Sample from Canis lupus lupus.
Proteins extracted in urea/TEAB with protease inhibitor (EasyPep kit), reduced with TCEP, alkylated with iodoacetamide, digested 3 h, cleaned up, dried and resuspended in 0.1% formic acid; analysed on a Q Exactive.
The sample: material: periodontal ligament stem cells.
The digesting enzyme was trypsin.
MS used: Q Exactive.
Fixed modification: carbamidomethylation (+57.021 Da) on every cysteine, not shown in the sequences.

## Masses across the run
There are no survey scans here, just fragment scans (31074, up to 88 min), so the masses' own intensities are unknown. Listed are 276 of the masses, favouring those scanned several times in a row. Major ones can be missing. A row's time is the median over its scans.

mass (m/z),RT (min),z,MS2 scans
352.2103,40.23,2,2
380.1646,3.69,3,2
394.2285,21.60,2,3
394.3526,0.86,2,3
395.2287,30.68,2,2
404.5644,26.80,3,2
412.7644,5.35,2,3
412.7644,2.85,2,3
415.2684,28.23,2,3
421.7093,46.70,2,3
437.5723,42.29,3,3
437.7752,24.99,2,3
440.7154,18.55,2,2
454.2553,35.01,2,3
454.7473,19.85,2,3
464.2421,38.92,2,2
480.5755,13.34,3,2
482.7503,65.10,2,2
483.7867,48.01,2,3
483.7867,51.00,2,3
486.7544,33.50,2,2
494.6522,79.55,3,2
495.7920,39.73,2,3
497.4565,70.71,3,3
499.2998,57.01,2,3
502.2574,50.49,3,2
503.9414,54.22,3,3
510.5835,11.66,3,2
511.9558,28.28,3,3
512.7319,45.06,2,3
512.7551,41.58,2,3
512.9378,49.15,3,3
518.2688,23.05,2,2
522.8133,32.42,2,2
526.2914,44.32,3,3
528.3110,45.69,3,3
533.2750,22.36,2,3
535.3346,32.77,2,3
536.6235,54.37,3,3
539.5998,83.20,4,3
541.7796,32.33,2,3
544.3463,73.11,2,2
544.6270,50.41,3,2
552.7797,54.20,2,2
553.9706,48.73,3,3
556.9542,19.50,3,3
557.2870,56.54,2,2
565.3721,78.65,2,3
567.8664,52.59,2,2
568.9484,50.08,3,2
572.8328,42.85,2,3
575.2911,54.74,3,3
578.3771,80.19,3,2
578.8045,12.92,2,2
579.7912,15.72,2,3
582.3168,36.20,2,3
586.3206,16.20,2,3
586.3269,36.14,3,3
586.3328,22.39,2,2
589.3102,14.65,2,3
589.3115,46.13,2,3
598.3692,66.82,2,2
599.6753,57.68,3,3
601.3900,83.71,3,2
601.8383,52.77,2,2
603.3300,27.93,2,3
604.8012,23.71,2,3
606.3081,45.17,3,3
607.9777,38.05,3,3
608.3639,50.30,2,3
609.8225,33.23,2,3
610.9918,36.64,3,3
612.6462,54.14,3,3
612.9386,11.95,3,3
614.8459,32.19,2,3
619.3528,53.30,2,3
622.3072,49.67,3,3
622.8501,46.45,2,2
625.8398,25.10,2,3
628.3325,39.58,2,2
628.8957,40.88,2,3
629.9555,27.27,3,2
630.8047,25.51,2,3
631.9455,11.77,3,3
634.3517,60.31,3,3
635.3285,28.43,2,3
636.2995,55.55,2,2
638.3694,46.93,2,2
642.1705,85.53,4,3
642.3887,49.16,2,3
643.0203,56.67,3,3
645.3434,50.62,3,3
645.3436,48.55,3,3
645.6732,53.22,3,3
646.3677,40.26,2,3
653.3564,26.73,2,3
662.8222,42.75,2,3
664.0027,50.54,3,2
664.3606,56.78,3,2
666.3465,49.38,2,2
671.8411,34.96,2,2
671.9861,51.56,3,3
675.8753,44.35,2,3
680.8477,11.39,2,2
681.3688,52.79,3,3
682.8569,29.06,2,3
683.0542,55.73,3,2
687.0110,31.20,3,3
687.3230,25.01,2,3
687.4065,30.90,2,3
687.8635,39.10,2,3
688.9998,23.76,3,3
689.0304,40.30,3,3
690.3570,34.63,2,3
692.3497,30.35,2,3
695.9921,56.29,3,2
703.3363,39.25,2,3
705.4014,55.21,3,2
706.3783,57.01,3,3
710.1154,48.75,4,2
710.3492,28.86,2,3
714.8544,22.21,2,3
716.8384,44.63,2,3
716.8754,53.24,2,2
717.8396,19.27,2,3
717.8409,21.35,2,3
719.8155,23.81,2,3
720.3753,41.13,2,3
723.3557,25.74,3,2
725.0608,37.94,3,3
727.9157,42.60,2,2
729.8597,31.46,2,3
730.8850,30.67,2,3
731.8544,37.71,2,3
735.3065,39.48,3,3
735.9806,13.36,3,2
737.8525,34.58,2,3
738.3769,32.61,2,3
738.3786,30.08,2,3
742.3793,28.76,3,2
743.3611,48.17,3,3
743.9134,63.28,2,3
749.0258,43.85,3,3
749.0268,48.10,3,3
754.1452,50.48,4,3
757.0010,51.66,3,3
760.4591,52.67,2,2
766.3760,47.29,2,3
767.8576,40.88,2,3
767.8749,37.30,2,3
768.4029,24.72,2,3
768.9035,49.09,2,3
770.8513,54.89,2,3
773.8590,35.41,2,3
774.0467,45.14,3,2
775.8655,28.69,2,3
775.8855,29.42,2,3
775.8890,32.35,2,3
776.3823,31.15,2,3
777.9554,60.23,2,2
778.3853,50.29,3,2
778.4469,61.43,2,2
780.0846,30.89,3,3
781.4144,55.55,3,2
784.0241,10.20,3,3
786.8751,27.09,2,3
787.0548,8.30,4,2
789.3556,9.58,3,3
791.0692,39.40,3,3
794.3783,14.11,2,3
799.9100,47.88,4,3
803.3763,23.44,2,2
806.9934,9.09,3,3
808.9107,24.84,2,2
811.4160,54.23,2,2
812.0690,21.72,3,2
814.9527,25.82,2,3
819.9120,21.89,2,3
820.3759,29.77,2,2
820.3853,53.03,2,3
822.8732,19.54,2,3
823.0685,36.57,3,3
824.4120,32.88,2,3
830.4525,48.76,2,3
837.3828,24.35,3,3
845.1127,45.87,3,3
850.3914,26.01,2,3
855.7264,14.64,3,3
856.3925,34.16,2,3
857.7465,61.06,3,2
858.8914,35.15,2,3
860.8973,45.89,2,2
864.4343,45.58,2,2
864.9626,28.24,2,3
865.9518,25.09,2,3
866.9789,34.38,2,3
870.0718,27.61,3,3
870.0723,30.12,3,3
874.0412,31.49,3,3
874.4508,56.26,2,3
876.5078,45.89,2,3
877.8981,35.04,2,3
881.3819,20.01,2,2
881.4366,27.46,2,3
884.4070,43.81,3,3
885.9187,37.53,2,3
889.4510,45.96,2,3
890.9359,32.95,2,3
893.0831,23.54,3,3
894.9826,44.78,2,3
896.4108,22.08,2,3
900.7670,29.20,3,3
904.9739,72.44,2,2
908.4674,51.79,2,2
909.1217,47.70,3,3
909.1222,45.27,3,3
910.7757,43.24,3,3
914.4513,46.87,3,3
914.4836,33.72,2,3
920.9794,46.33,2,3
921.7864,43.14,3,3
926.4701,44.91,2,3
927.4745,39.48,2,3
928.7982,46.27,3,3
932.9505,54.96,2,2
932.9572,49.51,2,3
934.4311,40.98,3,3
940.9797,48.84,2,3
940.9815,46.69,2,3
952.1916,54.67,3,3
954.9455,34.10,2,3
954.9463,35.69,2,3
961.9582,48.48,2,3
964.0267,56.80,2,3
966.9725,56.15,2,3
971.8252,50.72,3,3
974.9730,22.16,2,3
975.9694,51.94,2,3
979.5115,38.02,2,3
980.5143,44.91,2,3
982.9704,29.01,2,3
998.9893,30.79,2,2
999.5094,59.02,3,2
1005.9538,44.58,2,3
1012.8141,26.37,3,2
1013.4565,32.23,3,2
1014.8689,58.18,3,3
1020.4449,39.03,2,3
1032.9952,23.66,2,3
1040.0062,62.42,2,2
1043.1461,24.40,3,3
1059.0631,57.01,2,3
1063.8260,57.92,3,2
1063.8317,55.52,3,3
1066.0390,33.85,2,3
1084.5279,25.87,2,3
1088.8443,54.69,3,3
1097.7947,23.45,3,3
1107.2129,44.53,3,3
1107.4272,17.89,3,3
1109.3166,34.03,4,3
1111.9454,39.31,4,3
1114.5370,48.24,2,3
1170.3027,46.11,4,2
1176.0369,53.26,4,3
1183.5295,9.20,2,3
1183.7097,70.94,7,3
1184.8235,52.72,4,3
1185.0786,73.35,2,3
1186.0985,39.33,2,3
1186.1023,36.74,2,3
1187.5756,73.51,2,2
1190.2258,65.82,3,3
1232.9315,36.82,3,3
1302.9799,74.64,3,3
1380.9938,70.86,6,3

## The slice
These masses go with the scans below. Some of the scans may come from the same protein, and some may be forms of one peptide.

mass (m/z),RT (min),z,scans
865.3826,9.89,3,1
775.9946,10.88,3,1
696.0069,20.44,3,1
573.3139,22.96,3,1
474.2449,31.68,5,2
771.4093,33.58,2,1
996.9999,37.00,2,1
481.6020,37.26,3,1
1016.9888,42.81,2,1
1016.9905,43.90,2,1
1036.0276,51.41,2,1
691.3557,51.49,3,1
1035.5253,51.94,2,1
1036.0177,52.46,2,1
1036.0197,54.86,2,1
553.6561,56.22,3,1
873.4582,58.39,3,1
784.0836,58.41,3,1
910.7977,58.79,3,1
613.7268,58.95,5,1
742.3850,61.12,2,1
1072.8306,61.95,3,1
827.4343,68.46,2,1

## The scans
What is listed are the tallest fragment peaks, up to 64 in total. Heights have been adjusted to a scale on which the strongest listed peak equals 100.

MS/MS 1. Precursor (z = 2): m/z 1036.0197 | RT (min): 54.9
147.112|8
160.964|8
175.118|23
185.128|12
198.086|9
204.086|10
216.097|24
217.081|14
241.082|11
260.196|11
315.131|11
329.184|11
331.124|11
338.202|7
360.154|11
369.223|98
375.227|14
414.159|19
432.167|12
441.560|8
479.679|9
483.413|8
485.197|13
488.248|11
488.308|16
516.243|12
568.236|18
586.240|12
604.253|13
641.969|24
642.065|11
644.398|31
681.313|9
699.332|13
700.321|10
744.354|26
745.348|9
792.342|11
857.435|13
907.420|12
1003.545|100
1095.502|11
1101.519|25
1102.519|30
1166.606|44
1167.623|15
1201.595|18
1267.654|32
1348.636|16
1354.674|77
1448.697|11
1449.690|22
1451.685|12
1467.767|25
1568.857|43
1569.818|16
Possible sequences:
1) SENTATLSTYPFN(deam)GVIDLK (probable, 95%)
Peak annotations: 1003.545 is y9, 1354.674 is y12, 1166.606 is y10, 1267.654 is y11, 644.398 is y6, 1467.767 is y13, 216.097 is int NT, 414.159 is b4-18, 488.308 is y4, 375.227 is y3, 217.081 is b2, 604.253 is b6, 699.332 is b7-18, 485.197 is b5-18, 432.167 is b4, 516.243 is int PFN(deam)GV, 586.240 is b6-18, 360.154 is int PFN(deam), 260.196 is y2, 331.124 is b3, 700.321 is b7-17, 198.086 is int NT-18, 147.112 is y1

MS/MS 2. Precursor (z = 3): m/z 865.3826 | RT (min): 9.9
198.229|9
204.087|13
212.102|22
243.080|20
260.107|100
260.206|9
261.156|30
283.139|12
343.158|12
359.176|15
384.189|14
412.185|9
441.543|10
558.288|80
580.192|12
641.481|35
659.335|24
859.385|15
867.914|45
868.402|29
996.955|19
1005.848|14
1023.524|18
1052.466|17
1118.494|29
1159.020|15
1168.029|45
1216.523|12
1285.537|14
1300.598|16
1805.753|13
Possible sequences:
1) MQVDQEEPHAEEQQQQTPAENK (probable, 90%)
Peak annotations: 260.107 is b2, 558.288 is y5, 867.914 is y15^2, 1168.029 is y20^2, 261.156 is y2, 1118.494 is y19^2, 659.335 is y6, 243.080 is b2-17, 996.955 is y17^2, 1052.466 is y18-17^2, 1159.020 is y20-18^2, 859.385 is precursor-18^3, 359.176 is b3, 412.185 is int PAEN

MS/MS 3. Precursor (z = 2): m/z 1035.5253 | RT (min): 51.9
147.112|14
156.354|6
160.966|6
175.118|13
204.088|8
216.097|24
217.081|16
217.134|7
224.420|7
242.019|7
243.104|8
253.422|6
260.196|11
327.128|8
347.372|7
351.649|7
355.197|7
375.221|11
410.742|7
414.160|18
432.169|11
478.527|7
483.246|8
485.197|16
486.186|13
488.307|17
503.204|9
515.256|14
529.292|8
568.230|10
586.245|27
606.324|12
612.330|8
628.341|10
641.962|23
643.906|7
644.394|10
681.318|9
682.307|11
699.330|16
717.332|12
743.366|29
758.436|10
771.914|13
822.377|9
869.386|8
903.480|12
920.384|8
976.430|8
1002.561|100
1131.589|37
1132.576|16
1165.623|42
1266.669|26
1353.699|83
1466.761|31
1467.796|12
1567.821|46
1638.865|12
Compared with scan 1, this peptide measures about 0.99 Da lighter. Recurring here: that scan's b2, b4, y1, y2, y3, y4 and y6. Shifted by that mass: scan 1's y9 to 1002.561, y10 to 1165.623, y11 to 1266.669, y12 to 1353.699, y13 to 1466.761.
Possible sequences:
1) SENTATLSTYPFNGVIDLK (confident, 99%)
Peak annotations: 1002.561 is y9, 1353.699 is y12, 1567.821 is y14, 1165.623 is y10, 1466.761 is y13, 586.245 is b6-18, 1266.669 is y11, 216.097 is int NT, 414.160 is b4-18, 488.307 is y4, 699.330 is b7-18, 217.081 is b2, 485.197 is b5-18, 147.112 is y1, 515.256 is int PFNGV, 486.186 is b5-17, 1638.865 is y15, 717.332 is b7, 432.169 is b4, 375.221 is y3, 260.196 is y2, 628.341 is int PFNGVI, 758.436 is y7, 644.394 is y6, 503.204 is b5

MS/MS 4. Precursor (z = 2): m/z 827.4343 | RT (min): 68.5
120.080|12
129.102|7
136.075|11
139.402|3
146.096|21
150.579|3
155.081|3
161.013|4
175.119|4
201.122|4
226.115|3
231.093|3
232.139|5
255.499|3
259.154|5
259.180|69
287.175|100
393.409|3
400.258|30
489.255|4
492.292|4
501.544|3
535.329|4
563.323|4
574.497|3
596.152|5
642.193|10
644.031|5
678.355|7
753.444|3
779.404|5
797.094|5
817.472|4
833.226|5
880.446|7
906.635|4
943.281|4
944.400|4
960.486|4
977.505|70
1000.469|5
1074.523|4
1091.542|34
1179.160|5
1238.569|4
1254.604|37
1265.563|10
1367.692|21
Possible sequences:
1) (+26)-LFIYNPTTGEFLGR (probable, 85%)
Peak annotations: 287.175 is b2, 977.505 is y9, 259.180 is a2, 1254.604 is y11, 1091.542 is y10, 400.258 is b3, 1367.692 is y12, 120.080 is imm(F), 136.075 is imm(Y), 678.355 is y6, 880.446 is y8, 232.139 is y2, 779.404 is y7, 535.329 is a4, 960.486 is y9-17, 492.292 is y4, 1074.523 is y10-17, 563.323 is b4, 175.119 is y1, 489.255 is y9^2

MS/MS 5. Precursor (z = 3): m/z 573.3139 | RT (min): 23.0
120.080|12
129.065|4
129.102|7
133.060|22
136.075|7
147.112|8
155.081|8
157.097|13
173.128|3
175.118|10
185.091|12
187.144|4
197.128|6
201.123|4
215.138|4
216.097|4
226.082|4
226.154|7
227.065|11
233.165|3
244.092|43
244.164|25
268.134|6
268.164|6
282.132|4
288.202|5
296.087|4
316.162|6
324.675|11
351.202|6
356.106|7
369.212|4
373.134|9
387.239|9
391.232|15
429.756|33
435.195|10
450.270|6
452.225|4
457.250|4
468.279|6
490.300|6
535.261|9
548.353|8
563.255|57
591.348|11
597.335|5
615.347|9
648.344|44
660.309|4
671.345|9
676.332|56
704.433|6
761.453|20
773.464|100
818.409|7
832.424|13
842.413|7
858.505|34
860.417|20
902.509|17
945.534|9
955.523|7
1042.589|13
Possible sequences:
1) YRDQIPSPGLTVFPK (confident, 99%)
Peak annotations: 563.255 is b4, 676.332 is b5, 648.344 is a5, 244.092 is int DQ, 858.505 is y8, 429.756 is y8^2, 244.164 is y2, 860.417 is b7, 761.453 is y7, 391.232 is y3, 157.097 is int PS-28, 832.424 is a7, 1042.589 is y10, 185.091 is int PS, 120.080 is imm(F), 591.348 is y5, 435.195 is b3, 615.347 is int PGLTVF, 535.261 is a4, 945.534 is y9, 155.081 is int PG, 147.112 is y1, 136.075 is imm(Y), 842.413 is b7-18, 129.102 is y1-18, 226.154 is y2-18, 268.164 is int PGL, 468.279 is int PGLTV, 704.433 is y6, 490.300 is y4, 197.128 is int LT-18, 282.132 is b4^2, 369.212 is int PGLT, 215.138 is int LT, 187.144 is int LT-28, 216.097 is int DQ-28, 201.123 is int TV, 173.128 is int TV-28

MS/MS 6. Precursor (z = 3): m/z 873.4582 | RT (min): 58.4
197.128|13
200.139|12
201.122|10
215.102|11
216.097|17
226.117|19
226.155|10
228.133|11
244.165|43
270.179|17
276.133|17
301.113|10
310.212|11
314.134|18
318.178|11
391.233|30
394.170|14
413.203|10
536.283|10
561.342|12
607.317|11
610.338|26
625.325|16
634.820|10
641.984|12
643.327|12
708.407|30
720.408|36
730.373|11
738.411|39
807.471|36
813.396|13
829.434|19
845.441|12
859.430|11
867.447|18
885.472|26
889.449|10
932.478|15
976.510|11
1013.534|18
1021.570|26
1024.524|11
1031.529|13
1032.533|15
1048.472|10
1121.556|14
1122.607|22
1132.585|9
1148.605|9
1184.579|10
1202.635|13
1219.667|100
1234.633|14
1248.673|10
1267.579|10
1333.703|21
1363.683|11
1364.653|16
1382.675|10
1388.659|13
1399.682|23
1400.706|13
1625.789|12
Possible sequences:
1) EGNKPVIFQGNTNPTDVVFAVFPK (confident, 99%)
Peak annotations: 1219.667 is y11, 244.165 is y2, 738.411 is b7, 807.471 is y7, 720.408 is b7-18, 708.407 is y6, 391.233 is y3, 1021.570 is y9, 610.338 is y11^2, 885.472 is b8, 1399.682 is b13, 1122.607 is y10, 1333.703 is y12, 1013.534 is b9, 314.134 is int PTD, 867.447 is y16^2, 276.133 is int FQ, 216.097 is int NT, 625.325 is b6, 932.478 is y17-17^2, 197.128 is int PV, 1202.635 is y11-17, 561.342 is y5, 643.327 is b12^2, 607.317 is b6-18, 318.178 is int VFA, 310.212 is int PVI, 215.102 is int DV, 1382.675 is b13-17, 226.155 is y2-18, 634.820 is b12-17^2, 301.113 is b3, 413.203 is int PTDV

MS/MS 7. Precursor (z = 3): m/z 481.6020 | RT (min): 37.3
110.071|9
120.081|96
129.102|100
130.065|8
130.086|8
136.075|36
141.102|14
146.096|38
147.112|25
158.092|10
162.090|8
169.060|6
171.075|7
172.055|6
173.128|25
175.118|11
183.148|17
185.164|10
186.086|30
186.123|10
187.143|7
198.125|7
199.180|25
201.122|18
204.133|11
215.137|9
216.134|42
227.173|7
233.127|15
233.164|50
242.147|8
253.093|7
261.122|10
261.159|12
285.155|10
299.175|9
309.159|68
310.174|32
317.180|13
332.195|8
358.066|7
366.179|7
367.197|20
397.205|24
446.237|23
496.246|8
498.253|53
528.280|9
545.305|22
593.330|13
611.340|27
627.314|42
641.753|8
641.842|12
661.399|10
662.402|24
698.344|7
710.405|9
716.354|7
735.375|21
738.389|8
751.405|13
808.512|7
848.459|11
Possible sequences:
1) FLANVSTVLTSKY (confident, 99%)
Peak annotations: 120.081 is imm(F), 498.253 is y4, 233.164 is a2, 136.075 is imm(Y), 310.174 is y2, 611.340 is y5, 397.205 is y3, 446.237 is b4, 545.305 is b5, 593.330 is y5-18, 317.180 is int TSK, 261.159 is b2, 285.155 is int ANV, 710.405 is y6, 528.280 is b5-17, 332.195 is b3, 716.354 is b7-17

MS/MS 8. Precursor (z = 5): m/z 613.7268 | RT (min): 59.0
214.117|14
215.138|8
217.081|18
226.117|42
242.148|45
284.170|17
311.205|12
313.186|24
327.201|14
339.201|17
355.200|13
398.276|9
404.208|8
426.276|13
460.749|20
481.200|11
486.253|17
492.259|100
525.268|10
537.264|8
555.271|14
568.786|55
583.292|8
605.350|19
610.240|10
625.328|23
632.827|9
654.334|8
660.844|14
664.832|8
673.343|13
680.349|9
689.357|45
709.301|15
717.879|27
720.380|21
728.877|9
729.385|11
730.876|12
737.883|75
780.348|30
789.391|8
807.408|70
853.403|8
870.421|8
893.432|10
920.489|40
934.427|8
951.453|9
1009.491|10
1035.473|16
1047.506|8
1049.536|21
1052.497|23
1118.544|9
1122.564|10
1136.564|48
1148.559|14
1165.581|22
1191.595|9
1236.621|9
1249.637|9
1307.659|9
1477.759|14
Possible sequences:
1) VAAALTK(carb)AVEHLDDLPGALSELSDLHAHK (probable, 90%)
Peak annotations: 737.883 is y14^2, 807.408 is y7, 568.786 is y10^2, 1136.564 is y10, 689.357 is y13^2, 242.148 is b3, 226.117 is int PGA, 920.489 is y8, 313.186 is b4, 625.328 is y11^2, 1049.536 is y9, 720.380 is y6, 460.749 is y8^2, 605.350 is y5, 217.081 is int SE, 339.201 is int LPGA, 284.170 is y2, 327.201 is int AAAL, 660.844 is y12^2, 1477.759 is b14, 555.271 is int PGALSE, 214.117 is int AAA, 730.876 is b14-17^2, 481.200 is int HLDD, 729.385 is y14-18^2 isotope, 525.268 is y9^2, 680.349 is y13-18^2, 1249.637 is y11, 1118.544 is y10-18, 728.877 is y14-18^2, 215.138 is int LT, 789.391 is y7-18, 404.208 is y7^2

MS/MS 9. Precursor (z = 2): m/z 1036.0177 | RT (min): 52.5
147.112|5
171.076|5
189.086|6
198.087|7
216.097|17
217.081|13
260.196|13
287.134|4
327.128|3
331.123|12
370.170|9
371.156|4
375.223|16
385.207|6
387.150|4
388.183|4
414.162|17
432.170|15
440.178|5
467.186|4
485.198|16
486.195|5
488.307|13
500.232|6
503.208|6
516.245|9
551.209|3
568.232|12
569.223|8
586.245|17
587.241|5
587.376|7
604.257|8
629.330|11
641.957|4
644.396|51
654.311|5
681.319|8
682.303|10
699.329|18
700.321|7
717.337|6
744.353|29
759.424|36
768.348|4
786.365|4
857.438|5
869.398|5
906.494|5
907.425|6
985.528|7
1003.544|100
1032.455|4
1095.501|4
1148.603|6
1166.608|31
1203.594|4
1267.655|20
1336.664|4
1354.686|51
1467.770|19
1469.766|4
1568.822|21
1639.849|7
Same precursor as scan 1, but 2 min earlier. Recurring here: that scan's y3, y4, y6, y9, y10, y11, y12 and y13.
Possible sequences:
1) SENTATLSTYPFN(deam)GVIDLK (confident, 99%)
Peak annotations: 1003.544 is y9, 1354.686 is y12, 644.396 is y6, 759.424 is y7, 1166.608 is y10, 1568.822 is y14, 1267.655 is y11, 1467.770 is y13, 699.329 is b7-18, 414.162 is b4-18, 216.097 is int NT, 586.245 is b6-18, 485.198 is b5-18, 375.223 is y3, 432.170 is b4, 260.196 is y2, 217.081 is b2, 488.307 is y4, 331.123 is b3, 629.330 is int PFN(deam)GVI, 516.245 is int PFN(deam)GV, 604.257 is b6, 1639.849 is y15, 985.528 is y9-18, 198.087 is int NT-18, 587.376 is y5, 1148.603 is y10-18, 503.208 is b5, 717.337 is b7, 189.086 is a2, 385.207 is int N(deam)GVI, 906.494 is y8, 147.112 is y1, 786.365 is b8-18, 1336.664 is y12-18, 388.183 is int NTAT, 287.134 is int NTA

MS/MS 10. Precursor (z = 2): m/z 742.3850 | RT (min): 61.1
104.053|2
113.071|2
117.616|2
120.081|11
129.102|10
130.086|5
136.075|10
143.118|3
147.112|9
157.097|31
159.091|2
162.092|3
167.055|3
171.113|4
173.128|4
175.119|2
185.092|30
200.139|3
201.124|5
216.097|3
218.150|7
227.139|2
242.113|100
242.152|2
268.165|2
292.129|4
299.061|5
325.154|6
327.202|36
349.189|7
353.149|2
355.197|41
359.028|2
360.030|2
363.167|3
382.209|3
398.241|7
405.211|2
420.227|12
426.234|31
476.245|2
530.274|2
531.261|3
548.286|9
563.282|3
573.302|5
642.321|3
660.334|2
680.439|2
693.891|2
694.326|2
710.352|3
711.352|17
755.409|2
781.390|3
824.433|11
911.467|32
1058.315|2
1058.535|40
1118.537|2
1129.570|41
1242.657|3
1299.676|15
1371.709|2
Possible sequences:
1) (ac)-AGAIASRM(ox)SFSSLK (likely, 70%)
2) (ac)-AAGIASRM(ox)SFSSLK (unlikely, 15%)
Peak annotations, taking the likeliest candidate: 242.113 is b3, 355.197 is b4, 1129.570 is y10, 1058.535 is y9, 327.202 is a4, 426.234 is b5, 120.081 is imm(F), 129.102 is y1-18, 147.112 is y1, 398.241 is a5, 130.086 is y1-17, 201.124 is int SL, 173.128 is int SL-28, 1242.657 is y11, 104.053 is imm(M)

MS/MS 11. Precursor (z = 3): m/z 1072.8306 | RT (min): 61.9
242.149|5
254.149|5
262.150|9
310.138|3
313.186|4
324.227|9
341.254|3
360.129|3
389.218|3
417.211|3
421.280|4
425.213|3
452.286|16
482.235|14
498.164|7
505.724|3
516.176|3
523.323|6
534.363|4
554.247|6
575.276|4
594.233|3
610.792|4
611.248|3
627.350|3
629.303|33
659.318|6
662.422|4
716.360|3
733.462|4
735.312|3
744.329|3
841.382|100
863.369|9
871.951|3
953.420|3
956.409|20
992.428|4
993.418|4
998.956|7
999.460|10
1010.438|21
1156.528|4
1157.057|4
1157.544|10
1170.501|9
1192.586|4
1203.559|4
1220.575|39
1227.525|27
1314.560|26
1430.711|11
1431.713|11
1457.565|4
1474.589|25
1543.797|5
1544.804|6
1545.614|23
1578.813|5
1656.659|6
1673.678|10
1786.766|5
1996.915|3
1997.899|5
Possible sequences:
1) GPVYSACQFPLPLLQACSGVDDPDFGYSR (confident, 98%)
Peak annotations: 841.382 is y7, 1220.575 is b11, 629.303 is y5, 1227.525 is y11, 1314.560 is y12, 1474.589 is y13, 1545.614 is y14, 1010.438 is b9, 956.409 is y8, 452.286 is int PLLQ, 482.235 is y4, 1431.713 is b13 isotope, 1430.711 is b13, 1673.678 is y15, 999.460 is y18^2 isotope, 324.227 is int LPL, 1170.501 is y10, 262.150 is y2, 863.369 is b8, 998.956 is y18^2, 1544.804 is b14 isotope, 1656.659 is y15-17, 523.323 is int PLLQA, 242.149 is int LQ, 1543.797 is b14, 254.149 is b3, 1786.766 is y16, 993.418 is b9-17, 992.428 is b9-18, 1192.586 is a11, 575.276 is b6, 662.422 is int PLPLLQ, 1203.559 is b11-17, 1457.565 is y13-17, 421.280 is int PLPL, 534.363 is int PLPLL, 313.186 is int LQA, 425.213 is y3, 389.218 is a4, 744.329 is y6, 417.211 is b4, 735.312 is b7, 1996.915 is y18

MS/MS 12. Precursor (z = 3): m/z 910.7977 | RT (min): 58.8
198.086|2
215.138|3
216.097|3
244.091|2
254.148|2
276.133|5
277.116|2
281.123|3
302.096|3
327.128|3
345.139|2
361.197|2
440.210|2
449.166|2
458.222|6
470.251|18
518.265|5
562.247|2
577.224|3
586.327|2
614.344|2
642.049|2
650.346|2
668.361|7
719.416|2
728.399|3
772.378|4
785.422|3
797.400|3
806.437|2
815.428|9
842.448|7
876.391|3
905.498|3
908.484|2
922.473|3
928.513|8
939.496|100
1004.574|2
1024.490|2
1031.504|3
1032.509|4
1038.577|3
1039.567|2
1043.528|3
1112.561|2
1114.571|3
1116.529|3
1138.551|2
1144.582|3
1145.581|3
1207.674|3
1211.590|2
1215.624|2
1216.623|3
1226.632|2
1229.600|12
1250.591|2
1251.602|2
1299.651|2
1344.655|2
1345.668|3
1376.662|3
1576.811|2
Possible sequences:
1) LTGADPIFIDADFQSTVPGGPIGGQTR (confident, 99%)
Peak annotations: 939.496 is y10, 470.251 is y10^2, 1229.600 is b12, 815.428 is b8, 928.513 is b9, 842.448 is y9, 668.361 is b7, 458.222 is b5, 518.265 is y5, 276.133 is int FQ, 1038.577 is y11, 922.473 is y10-17, 1376.662 is b13, 728.399 is y7, 785.422 is y8, 216.097 is int QS, 215.138 is b2, 1043.528 is b10, 302.096 is int DAD, 1114.571 is b11, 244.091 is int GAD, 1226.632 is y13, 440.210 is b5-18, 650.346 is b7-18, 449.166 is int DADF, 345.139 is int TGAD, 254.148 is b3-18, 1211.590 is b12-18, 198.086 is int QS-18
Likely interfering peptide: MTDQEAIQDLWQWR, charge 2, m/z 910.43; its peaks: 361.197 is y2, 1031.504 is y7, 1144.582 is y8, 1215.624 is y9, 1344.655 is y10

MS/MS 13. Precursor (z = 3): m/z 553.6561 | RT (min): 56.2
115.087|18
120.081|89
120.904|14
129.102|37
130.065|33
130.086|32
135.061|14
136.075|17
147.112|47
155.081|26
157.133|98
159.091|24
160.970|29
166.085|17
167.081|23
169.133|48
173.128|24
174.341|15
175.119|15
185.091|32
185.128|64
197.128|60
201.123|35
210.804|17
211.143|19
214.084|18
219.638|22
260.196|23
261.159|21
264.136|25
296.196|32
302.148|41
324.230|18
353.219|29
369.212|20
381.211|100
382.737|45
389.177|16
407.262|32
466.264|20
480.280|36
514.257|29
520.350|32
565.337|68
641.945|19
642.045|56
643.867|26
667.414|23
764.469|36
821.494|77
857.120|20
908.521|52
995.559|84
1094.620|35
Possible sequences:
1) IAPSPVVSSGPFLFIK (confident, 99%)
Peak annotations: 381.211 is int PSPV, 157.133 is a2, 120.081 is imm(F), 995.559 is y9, 821.494 is y7, 565.337 is b6, 185.128 is b2, 197.128 is int PV, 908.521 is y8, 169.133 is int PV-28, 147.112 is y1, 382.737 is y6^2, 302.148 is int GPF, 129.102 is y1-18, 764.469 is y6, 480.280 is int PSPVV, 1094.620 is y10, 407.262 is y3, 130.086 is y1-17, 296.196 is int PVV, 185.091 is int PS, 520.350 is y4, 155.081 is int GP, 167.081 is int PS-18, 667.414 is y5, 260.196 is y2, 261.159 is int FL, 466.264 is b5, 369.212 is b4

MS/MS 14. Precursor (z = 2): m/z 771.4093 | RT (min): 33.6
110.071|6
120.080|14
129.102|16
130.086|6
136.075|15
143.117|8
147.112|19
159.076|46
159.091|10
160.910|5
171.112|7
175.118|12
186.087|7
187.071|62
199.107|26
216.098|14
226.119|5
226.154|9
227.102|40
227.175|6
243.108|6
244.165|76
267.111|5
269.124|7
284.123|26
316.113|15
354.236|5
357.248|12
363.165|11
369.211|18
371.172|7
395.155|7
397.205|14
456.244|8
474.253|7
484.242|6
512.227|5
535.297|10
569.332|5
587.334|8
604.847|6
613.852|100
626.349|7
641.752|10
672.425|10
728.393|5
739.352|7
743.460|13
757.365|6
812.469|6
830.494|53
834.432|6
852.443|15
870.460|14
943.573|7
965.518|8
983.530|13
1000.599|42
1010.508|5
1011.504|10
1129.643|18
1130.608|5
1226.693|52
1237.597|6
Possible sequences:
1) DAEPEGLSATTLLPK (confident, 99%)
Peak annotations: 613.852 is y12^2, 244.165 is y2, 187.071 is b2, 830.494 is y8, 1226.693 is y12, 159.076 is a2, 1000.599 is y10, 227.102 is int EP, 284.123 is int PEG, 199.107 is int EP-28, 147.112 is y1, 1129.643 is y11, 129.102 is y1-18, 316.113 is b3, 397.205 is int PEGL, 743.460 is y7, 357.248 is y3, 672.425 is y6, 226.154 is y2-18, 143.117 is int GL-28, 943.573 is y9, 171.112 is int GL, 395.155 is b4-18, 227.175 is int LL, 604.847 is y12-18^2, 130.086 is y1-17

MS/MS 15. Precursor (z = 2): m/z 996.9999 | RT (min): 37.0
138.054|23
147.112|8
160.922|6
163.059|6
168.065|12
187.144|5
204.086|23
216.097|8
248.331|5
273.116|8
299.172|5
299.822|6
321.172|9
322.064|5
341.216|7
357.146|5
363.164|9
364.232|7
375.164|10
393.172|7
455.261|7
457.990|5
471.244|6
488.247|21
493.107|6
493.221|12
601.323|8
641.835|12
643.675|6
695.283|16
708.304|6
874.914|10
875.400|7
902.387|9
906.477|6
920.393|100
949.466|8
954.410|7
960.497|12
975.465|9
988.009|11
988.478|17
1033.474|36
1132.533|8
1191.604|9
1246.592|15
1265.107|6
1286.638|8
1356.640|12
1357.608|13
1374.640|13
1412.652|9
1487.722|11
Possible sequences:
1) IGSFTIQNVLPQSDGDSSK (confident, 99%)
Peak annotations: 920.393 is y9, 1033.474 is y10, 488.247 is b5-18, 988.478 is precursor-17^2, 695.283 is y7, 1246.592 is y12, 1374.640 is y13, 1357.608 is y13-17, 1356.640 is y13-18, 493.221 is y5, 960.497 is b9, 988.009 is precursor-18^2, 1487.722 is y14, 902.387 is y9-18, 321.172 is y3, 1132.533 is y11, 147.112 is y1, 216.097 is int QS, 601.323 is b6-18, 455.261 is int IQNV, 393.172 is int GSFT

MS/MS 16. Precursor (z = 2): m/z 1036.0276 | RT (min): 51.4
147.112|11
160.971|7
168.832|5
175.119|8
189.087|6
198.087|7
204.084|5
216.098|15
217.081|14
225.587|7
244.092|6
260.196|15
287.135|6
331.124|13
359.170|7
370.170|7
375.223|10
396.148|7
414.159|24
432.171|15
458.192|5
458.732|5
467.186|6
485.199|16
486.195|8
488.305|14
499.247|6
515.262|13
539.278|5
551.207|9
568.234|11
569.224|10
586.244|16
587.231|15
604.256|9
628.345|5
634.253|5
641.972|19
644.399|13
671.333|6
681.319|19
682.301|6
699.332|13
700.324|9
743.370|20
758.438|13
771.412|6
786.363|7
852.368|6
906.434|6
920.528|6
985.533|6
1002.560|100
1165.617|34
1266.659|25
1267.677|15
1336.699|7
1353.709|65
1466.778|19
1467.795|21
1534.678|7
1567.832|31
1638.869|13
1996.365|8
Possible sequences:
1) SENTATLSTYPFNGVIDLK picked at isotope +1 (confident, 99%)
Peak annotations: 1002.560 is y9, 1353.709 is y12, 1165.617 is y10, 1567.832 is y14, 1266.659 is y11, 414.159 is b4-18, 1466.778 is y13, 485.199 is b5-18, 586.244 is b6-18, 587.231 is b6-17, 216.098 is int NT, 432.171 is b4, 260.196 is y2, 217.081 is b2, 488.305 is y4, 331.124 is b3, 644.399 is y6, 515.262 is int PFNGV, 758.438 is y7, 1638.869 is y15, 699.332 is b7-18, 147.112 is y1, 375.223 is y3, 604.256 is b6, 359.170 is int PFN, 786.363 is b8-18, 198.087 is int NT-18, 287.135 is int NTA, 189.087 is a2, 244.092 is int EN, 985.533 is y9-17, 628.345 is int PFNGVI

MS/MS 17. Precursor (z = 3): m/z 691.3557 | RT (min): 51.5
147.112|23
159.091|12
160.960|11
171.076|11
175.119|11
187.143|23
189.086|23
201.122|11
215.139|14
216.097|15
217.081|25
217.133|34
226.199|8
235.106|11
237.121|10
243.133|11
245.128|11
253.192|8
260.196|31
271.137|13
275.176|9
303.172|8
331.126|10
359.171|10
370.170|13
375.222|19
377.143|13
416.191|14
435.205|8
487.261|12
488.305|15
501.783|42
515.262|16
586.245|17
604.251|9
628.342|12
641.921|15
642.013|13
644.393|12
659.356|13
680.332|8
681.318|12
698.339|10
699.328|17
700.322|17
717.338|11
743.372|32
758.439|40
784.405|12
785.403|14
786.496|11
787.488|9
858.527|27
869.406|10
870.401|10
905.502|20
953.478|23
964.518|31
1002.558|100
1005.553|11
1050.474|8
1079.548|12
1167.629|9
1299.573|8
Possible sequences:
1) SENTATLSTYPFNGVIDLK picked at isotope +2 (confident, 99%)
Peak annotations: 1002.558 is y9, 501.783 is y9^2, 758.439 is y7, 217.133 is int PF-28, 260.196 is y2, 217.081 is b2, 189.086 is a2, 147.112 is y1, 187.143 is int TL-28, 905.502 is y8, 375.222 is y3, 586.245 is b6-18, 699.328 is b7-18, 515.262 is int PFNGV, 488.305 is y4, 216.097 is int NT, 215.139 is int TL, 416.191 is int PFNG, 271.137 is int NGV, 644.393 is y6, 628.342 is int PFNGVI, 717.338 is b7, 201.122 is int LS, 245.128 is int PF, 331.126 is b3, 359.171 is int PFN, 604.251 is b6, 1050.474 is b10-18

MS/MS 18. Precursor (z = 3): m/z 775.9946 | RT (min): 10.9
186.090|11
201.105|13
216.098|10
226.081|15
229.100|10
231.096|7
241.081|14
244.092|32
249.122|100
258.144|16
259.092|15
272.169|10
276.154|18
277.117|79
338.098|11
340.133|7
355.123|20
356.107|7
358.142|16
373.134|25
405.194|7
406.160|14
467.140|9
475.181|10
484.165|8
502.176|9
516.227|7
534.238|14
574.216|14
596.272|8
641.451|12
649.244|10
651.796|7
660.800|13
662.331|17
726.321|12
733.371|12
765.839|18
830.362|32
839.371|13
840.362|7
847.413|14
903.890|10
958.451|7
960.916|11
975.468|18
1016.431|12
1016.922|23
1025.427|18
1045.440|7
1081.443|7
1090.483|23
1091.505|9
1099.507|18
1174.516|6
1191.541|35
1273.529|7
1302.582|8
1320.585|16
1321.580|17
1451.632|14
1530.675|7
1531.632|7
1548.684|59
Possible sequences:
1) FEENEEPMETDQNAKEEEK (confident, 99%)
Peak annotations: 249.122 is a2, 277.117 is b2, 1548.684 is y13, 1191.541 is y10, 244.092 is int EN, 830.362 is y14-18^2, 373.134 is int EEN, 1016.922 is b17-18^2, 1090.483 is y9, 355.123 is int EEN-18, 765.839 is y13-18^2, 276.154 is y2, 1025.427 is y17^2, 975.468 is y8, 662.331 is y5, 1321.580 is y11 isotope, 358.142 is int EPM, 258.144 is y2-18, 1320.585 is y11, 259.092 is int EE, 226.081 is int EN-18, 241.081 is int EE-18, 574.216 is int PMETD, 534.238 is y4, 1451.632 is y12, 406.160 is b3, 847.413 is y7, 201.105 is int PM-28, 660.800 is y11^2, 839.371 is y14^2, 733.371 is y6, 726.321 is y12^2, 1016.431 is y17-18^2, 960.916 is y16^2, 216.098 is int EN-28, 903.890 is y15^2, 229.100 is int PM, 649.244 is b5, 502.176 is int EENE, 596.272 is y10^2, 1302.582 is y11-18, 340.133 is int EPM-18, 1531.632 is y13-17, 958.451 is y8-17, 1081.443 is b18-18^2, 231.096 is int ET, 1530.675 is y13-18, 651.796 is y11-18^2, 405.194 is y3, 516.227 is y4-18, 1174.516 is y10-17

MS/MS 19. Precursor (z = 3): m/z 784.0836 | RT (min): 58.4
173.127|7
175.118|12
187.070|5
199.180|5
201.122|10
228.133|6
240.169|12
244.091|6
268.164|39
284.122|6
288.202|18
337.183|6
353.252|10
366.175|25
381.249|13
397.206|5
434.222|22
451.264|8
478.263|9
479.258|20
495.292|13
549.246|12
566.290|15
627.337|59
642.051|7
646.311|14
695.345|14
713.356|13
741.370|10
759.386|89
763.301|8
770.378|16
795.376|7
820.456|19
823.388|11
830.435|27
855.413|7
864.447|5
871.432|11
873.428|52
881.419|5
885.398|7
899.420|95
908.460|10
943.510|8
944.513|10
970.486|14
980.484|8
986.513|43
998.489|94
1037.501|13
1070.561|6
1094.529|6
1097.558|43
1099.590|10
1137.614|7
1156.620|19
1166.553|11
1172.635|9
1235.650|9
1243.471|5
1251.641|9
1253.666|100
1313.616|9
Possible sequences:
1) IDHLSFGEVVPGIINPLDGTEK (confident, 99%)
Peak annotations: 1253.666 is y12, 899.420 is b8, 998.489 is b9, 759.386 is y7, 627.337 is y12^2, 873.428 is y8, 986.513 is y9, 1097.558 is b10, 268.164 is int PGI, 366.175 is b3, 434.222 is y4, 479.258 is b4, 1156.620 is y11, 770.378 is b7, 566.290 is b5, 695.345 is b6-18, 713.356 is b6, 495.292 is int PGIIN, 381.249 is int PGII, 549.246 is y5, 871.432 is a8, 1099.590 is y10, 201.122 is a2, 741.370 is y7-18, 1251.641 is b12, 1235.650 is y12-18, 980.484 is b9-18, 451.264 is a4, 855.413 is y8-18, 228.133 is int IN, 881.419 is b8-18, 187.070 is int GE

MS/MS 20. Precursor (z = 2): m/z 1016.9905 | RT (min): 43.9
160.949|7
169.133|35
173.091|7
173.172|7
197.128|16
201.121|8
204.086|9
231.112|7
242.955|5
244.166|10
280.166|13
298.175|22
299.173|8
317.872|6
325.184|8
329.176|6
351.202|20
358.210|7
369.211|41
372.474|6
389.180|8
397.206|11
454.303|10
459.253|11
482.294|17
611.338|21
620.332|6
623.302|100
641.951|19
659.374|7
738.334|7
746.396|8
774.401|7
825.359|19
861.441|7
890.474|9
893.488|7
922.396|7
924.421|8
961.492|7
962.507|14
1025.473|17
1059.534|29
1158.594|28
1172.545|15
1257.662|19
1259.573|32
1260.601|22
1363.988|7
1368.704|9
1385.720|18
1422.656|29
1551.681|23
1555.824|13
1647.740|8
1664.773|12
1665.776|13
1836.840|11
Possible sequences:
1) PVTALEYSFTVSDPESYK (confident, 99%)
Peak annotations: 623.302 is y5, 369.211 is b4, 169.133 is a2, 1259.573 is y11, 1551.681 is y13, 298.175 is b3, 611.338 is b6, 351.202 is b4-18, 825.359 is y7, 482.294 is b5, 1025.473 is y9, 197.128 is b2, 1172.545 is y10, 1665.776 is y14 isotope, 280.166 is b3-18, 1664.773 is y14, 397.206 is y3, 1836.840 is y16, 454.303 is a5, 924.421 is y8, 1647.740 is y14-17, 201.121 is int VT, 774.401 is b7, 173.091 is int TA, 738.334 is y6

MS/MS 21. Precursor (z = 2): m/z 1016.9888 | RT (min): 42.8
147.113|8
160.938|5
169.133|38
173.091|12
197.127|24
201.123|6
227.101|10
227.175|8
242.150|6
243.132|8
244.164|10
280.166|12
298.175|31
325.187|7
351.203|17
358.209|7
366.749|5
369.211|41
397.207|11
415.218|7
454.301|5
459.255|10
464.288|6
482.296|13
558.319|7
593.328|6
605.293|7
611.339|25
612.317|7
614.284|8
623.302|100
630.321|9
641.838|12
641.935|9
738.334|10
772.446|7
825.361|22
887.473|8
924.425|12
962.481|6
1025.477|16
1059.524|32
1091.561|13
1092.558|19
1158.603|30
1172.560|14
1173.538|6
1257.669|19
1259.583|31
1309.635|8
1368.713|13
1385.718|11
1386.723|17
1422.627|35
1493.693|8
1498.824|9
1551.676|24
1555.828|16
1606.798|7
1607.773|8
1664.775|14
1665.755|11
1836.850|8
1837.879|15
The same precursor as scan 20. Shared peaks include scan 20's y7, y8, y9, y10, y11, y13, y14 and y16.
Possible sequences:
1) PVTALEYSFTVSDPESYK (confident, 99%)
Peak annotations: 623.302 is y5, 369.211 is b4, 169.133 is a2, 1422.627 is y12, 1259.583 is y11, 298.175 is b3, 611.339 is b6, 197.127 is b2, 1551.676 is y13, 825.361 is y7, 351.203 is b4-18, 1025.477 is y9, 1172.560 is y10, 1664.775 is y14, 482.296 is b5, 280.166 is b3-18, 173.091 is int TA, 924.425 is y8, 397.207 is y3, 227.101 is int PE, 738.334 is y6, 1836.850 is y16, 243.132 is int LE, 147.113 is y1, 415.218 is int TALE, 605.293 is y5-18, 464.288 is b5-18, 201.123 is int VT, 593.328 is b6-18, 454.301 is a5

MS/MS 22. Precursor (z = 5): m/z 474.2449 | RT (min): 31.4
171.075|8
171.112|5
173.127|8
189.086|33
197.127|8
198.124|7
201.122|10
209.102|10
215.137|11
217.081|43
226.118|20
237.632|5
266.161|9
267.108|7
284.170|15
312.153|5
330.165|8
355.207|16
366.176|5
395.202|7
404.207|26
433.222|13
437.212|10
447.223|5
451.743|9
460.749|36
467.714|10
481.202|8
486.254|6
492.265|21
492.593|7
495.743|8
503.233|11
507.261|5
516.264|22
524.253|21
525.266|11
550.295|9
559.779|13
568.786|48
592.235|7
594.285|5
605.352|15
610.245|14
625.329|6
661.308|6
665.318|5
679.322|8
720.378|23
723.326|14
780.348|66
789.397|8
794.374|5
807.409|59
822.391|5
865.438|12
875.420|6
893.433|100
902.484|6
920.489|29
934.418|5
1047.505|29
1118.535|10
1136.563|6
Against scan 8, the neutral mass is about 697.41 Da lighter. The peaks in common include scan 8's y7, y7^2, y8, y8^2, y9^2, y10, y10^2 and y11^2. Shifted by that mass: that scan's b14 to 780.348 (b7 here).
Possible sequences:
1) AVEHLDDLPGALSELSDLHAHK (confident, 99%)
Peak annotations: 893.433 is b8, 780.348 is b7, 807.409 is y7, 568.786 is y10^2, 217.081 is int SE, 460.749 is y8^2, 189.086 is int SE-28, 920.489 is y8, 1047.505 is b10, 404.207 is y7^2, 720.378 is y6, 516.264 is y9-18^2, 492.265 is y4, 524.253 is b10^2, 226.118 is int PGA, 355.207 is y3, 605.352 is y5, 284.170 is y2, 559.779 is b11^2, 865.438 is a8, 525.266 is y9^2, 437.212 is b4, 201.122 is int LS, 209.102 is int HA, 1118.535 is b11, 266.161 is y2-18, 451.743 is y8-18^2, 550.295 is b5, 173.127 is int LS-28, 789.397 is y7-18, 495.743 is b9^2, 481.202 is int HLDD, 330.165 is int LSE, 395.202 is y7-18^2, 267.108 is int EH, 875.420 is b8-18, 1136.563 is y10, 625.329 is y11^2, 902.484 is y8-18, 312.153 is int LSE-18, 366.176 is int VEH, 447.223 is b8^2, 665.318 is b6, 171.112 is b2

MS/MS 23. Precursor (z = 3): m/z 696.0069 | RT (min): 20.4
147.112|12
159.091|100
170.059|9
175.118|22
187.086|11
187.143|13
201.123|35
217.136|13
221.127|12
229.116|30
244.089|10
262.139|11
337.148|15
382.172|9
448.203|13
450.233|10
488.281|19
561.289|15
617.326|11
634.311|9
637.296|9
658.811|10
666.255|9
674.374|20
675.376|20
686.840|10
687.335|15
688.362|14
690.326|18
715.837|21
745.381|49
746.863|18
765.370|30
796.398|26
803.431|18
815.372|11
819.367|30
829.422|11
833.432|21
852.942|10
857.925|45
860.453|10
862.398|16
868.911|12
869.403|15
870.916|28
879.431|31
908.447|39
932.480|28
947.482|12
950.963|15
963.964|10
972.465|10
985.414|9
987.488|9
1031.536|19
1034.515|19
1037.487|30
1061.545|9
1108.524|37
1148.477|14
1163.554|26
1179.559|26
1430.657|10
Possible sequences:
1) AAWGK(carb)VGGHAAEYGAEALER (possible, 55%)
2) (carb)-AAWGKVGGHAAEYGAEALER (unlikely, 25%)
Peak annotations, taking the likeliest candidate: 159.091 is imm(W), 745.381 is y7, 908.447 is y8, 1108.524 is y10, 879.431 is y17^2, 765.370 is y15^2, 1037.487 is y9, 870.916 is y17-17^2, 1179.559 is y11, 175.118 is y1, 715.837 is y14^2, 488.281 is y4, 690.326 is precursor-17^3, 688.362 is y6, 617.326 is y5, 1430.657 is y14, 972.465 is y18^2, 658.811 is y12^2, 963.964 is y18-17^2

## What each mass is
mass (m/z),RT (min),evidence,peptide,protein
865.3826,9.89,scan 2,MQVDQEEPHAEEQQQQTPAENK,HSPA4
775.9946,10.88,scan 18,FEENEEPMETDQNAKEEEK,HSPA4
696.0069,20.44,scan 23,AAWGK(carb)VGGHAAEYGAEALER (site uncertain),"HBA of Bos taurus (or a close relative), a contaminant"
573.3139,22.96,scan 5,YRDQIPSPGLTVFPK,ATP1B3
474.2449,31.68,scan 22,AVEHLDDLPGALSELSDLHAHK,"HBA of Bos taurus (or a close relative), a contaminant"
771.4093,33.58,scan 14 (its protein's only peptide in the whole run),DAEPEGLSATTLLPK,RABAC1 (rests on one peptide)
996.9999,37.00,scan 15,IGSFTIQNVLPQSDGDSSK,a variant or close relative of HSPA4
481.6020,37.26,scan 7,FLANVSTVLTSKY,"HBA of Bos taurus (or a close relative), a contaminant"
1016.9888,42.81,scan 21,PVTALEYSFTVSDPESYK,ATP1B3
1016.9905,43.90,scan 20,PVTALEYSFTVSDPESYK,ATP1B3
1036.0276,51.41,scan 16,SENTATLSTYPFNGVIDLK picked at isotope +1,ATP1B3
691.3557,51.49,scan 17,SENTATLSTYPFNGVIDLK picked at isotope +2,ATP1B3
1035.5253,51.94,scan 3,SENTATLSTYPFNGVIDLK,ATP1B3
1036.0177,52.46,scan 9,SENTATLSTYPFN(deam)GVIDLK,ATP1B3
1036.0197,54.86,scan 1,SENTATLSTYPFN(deam)GVIDLK,ATP1B3
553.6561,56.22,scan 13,IAPSPVVSSGPFLFIK,NRP1
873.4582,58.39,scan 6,EGNKPVIFQGNTNPTDVVFAVFPK,NRP1
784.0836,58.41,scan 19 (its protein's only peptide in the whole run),IDHLSFGEVVPGIINPLDGTEK,ERGIC2 (rests on one peptide)
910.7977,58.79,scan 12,LTGADPIFIDADFQSTVPGGPIGGQTR,SURF1
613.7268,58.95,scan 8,VAAALTK(carb)AVEHLDDLPGALSELSDLHAHK,"HBA of Bos taurus (or a close relative), a contaminant"
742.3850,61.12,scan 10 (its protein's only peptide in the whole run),(ac)-AGAIASRM(ox)SFSSLK (uncertain),"NF2, if the peptide is right (rests on one peptide)"
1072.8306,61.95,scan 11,GPVYSACQFPLPLLQACSGVDDPDFGYSR,ATP1B3
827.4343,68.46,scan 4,(+26)-LFIYNPTTGEFLGR,ATP1B3

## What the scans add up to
- Scans 1, 3, 4, 5, 9, 11, 16, 17, 20 and 21: 5 peptides of Sodium/potassium-transporting ATPase subunit beta-3 (ATP1B3, A0A8P0SCZ5). These scans cover residues 314-327, 368-400, 434-462 and 491-509 of its 576 residues.
- Scans 2, 15 and 18: 3 peptides of Heat shock 70 kDa protein 4 (HSPA4, Q2TFN9) or of its close relatives.
- Scans 6 and 13: 2 peptides of Neuropilin (NRP1, A0A8I3N3D9). These scans cover residues 109-124 and 376-399 of its 925 residues.
- Scans 7, 8, 22 and 23: 4 peptides of Hemoglobin subunit alpha (HBA, P01966, Bos taurus), a common contaminant. These scans cover residues 13-32, 63-91 and 129-141 of its 142 residues.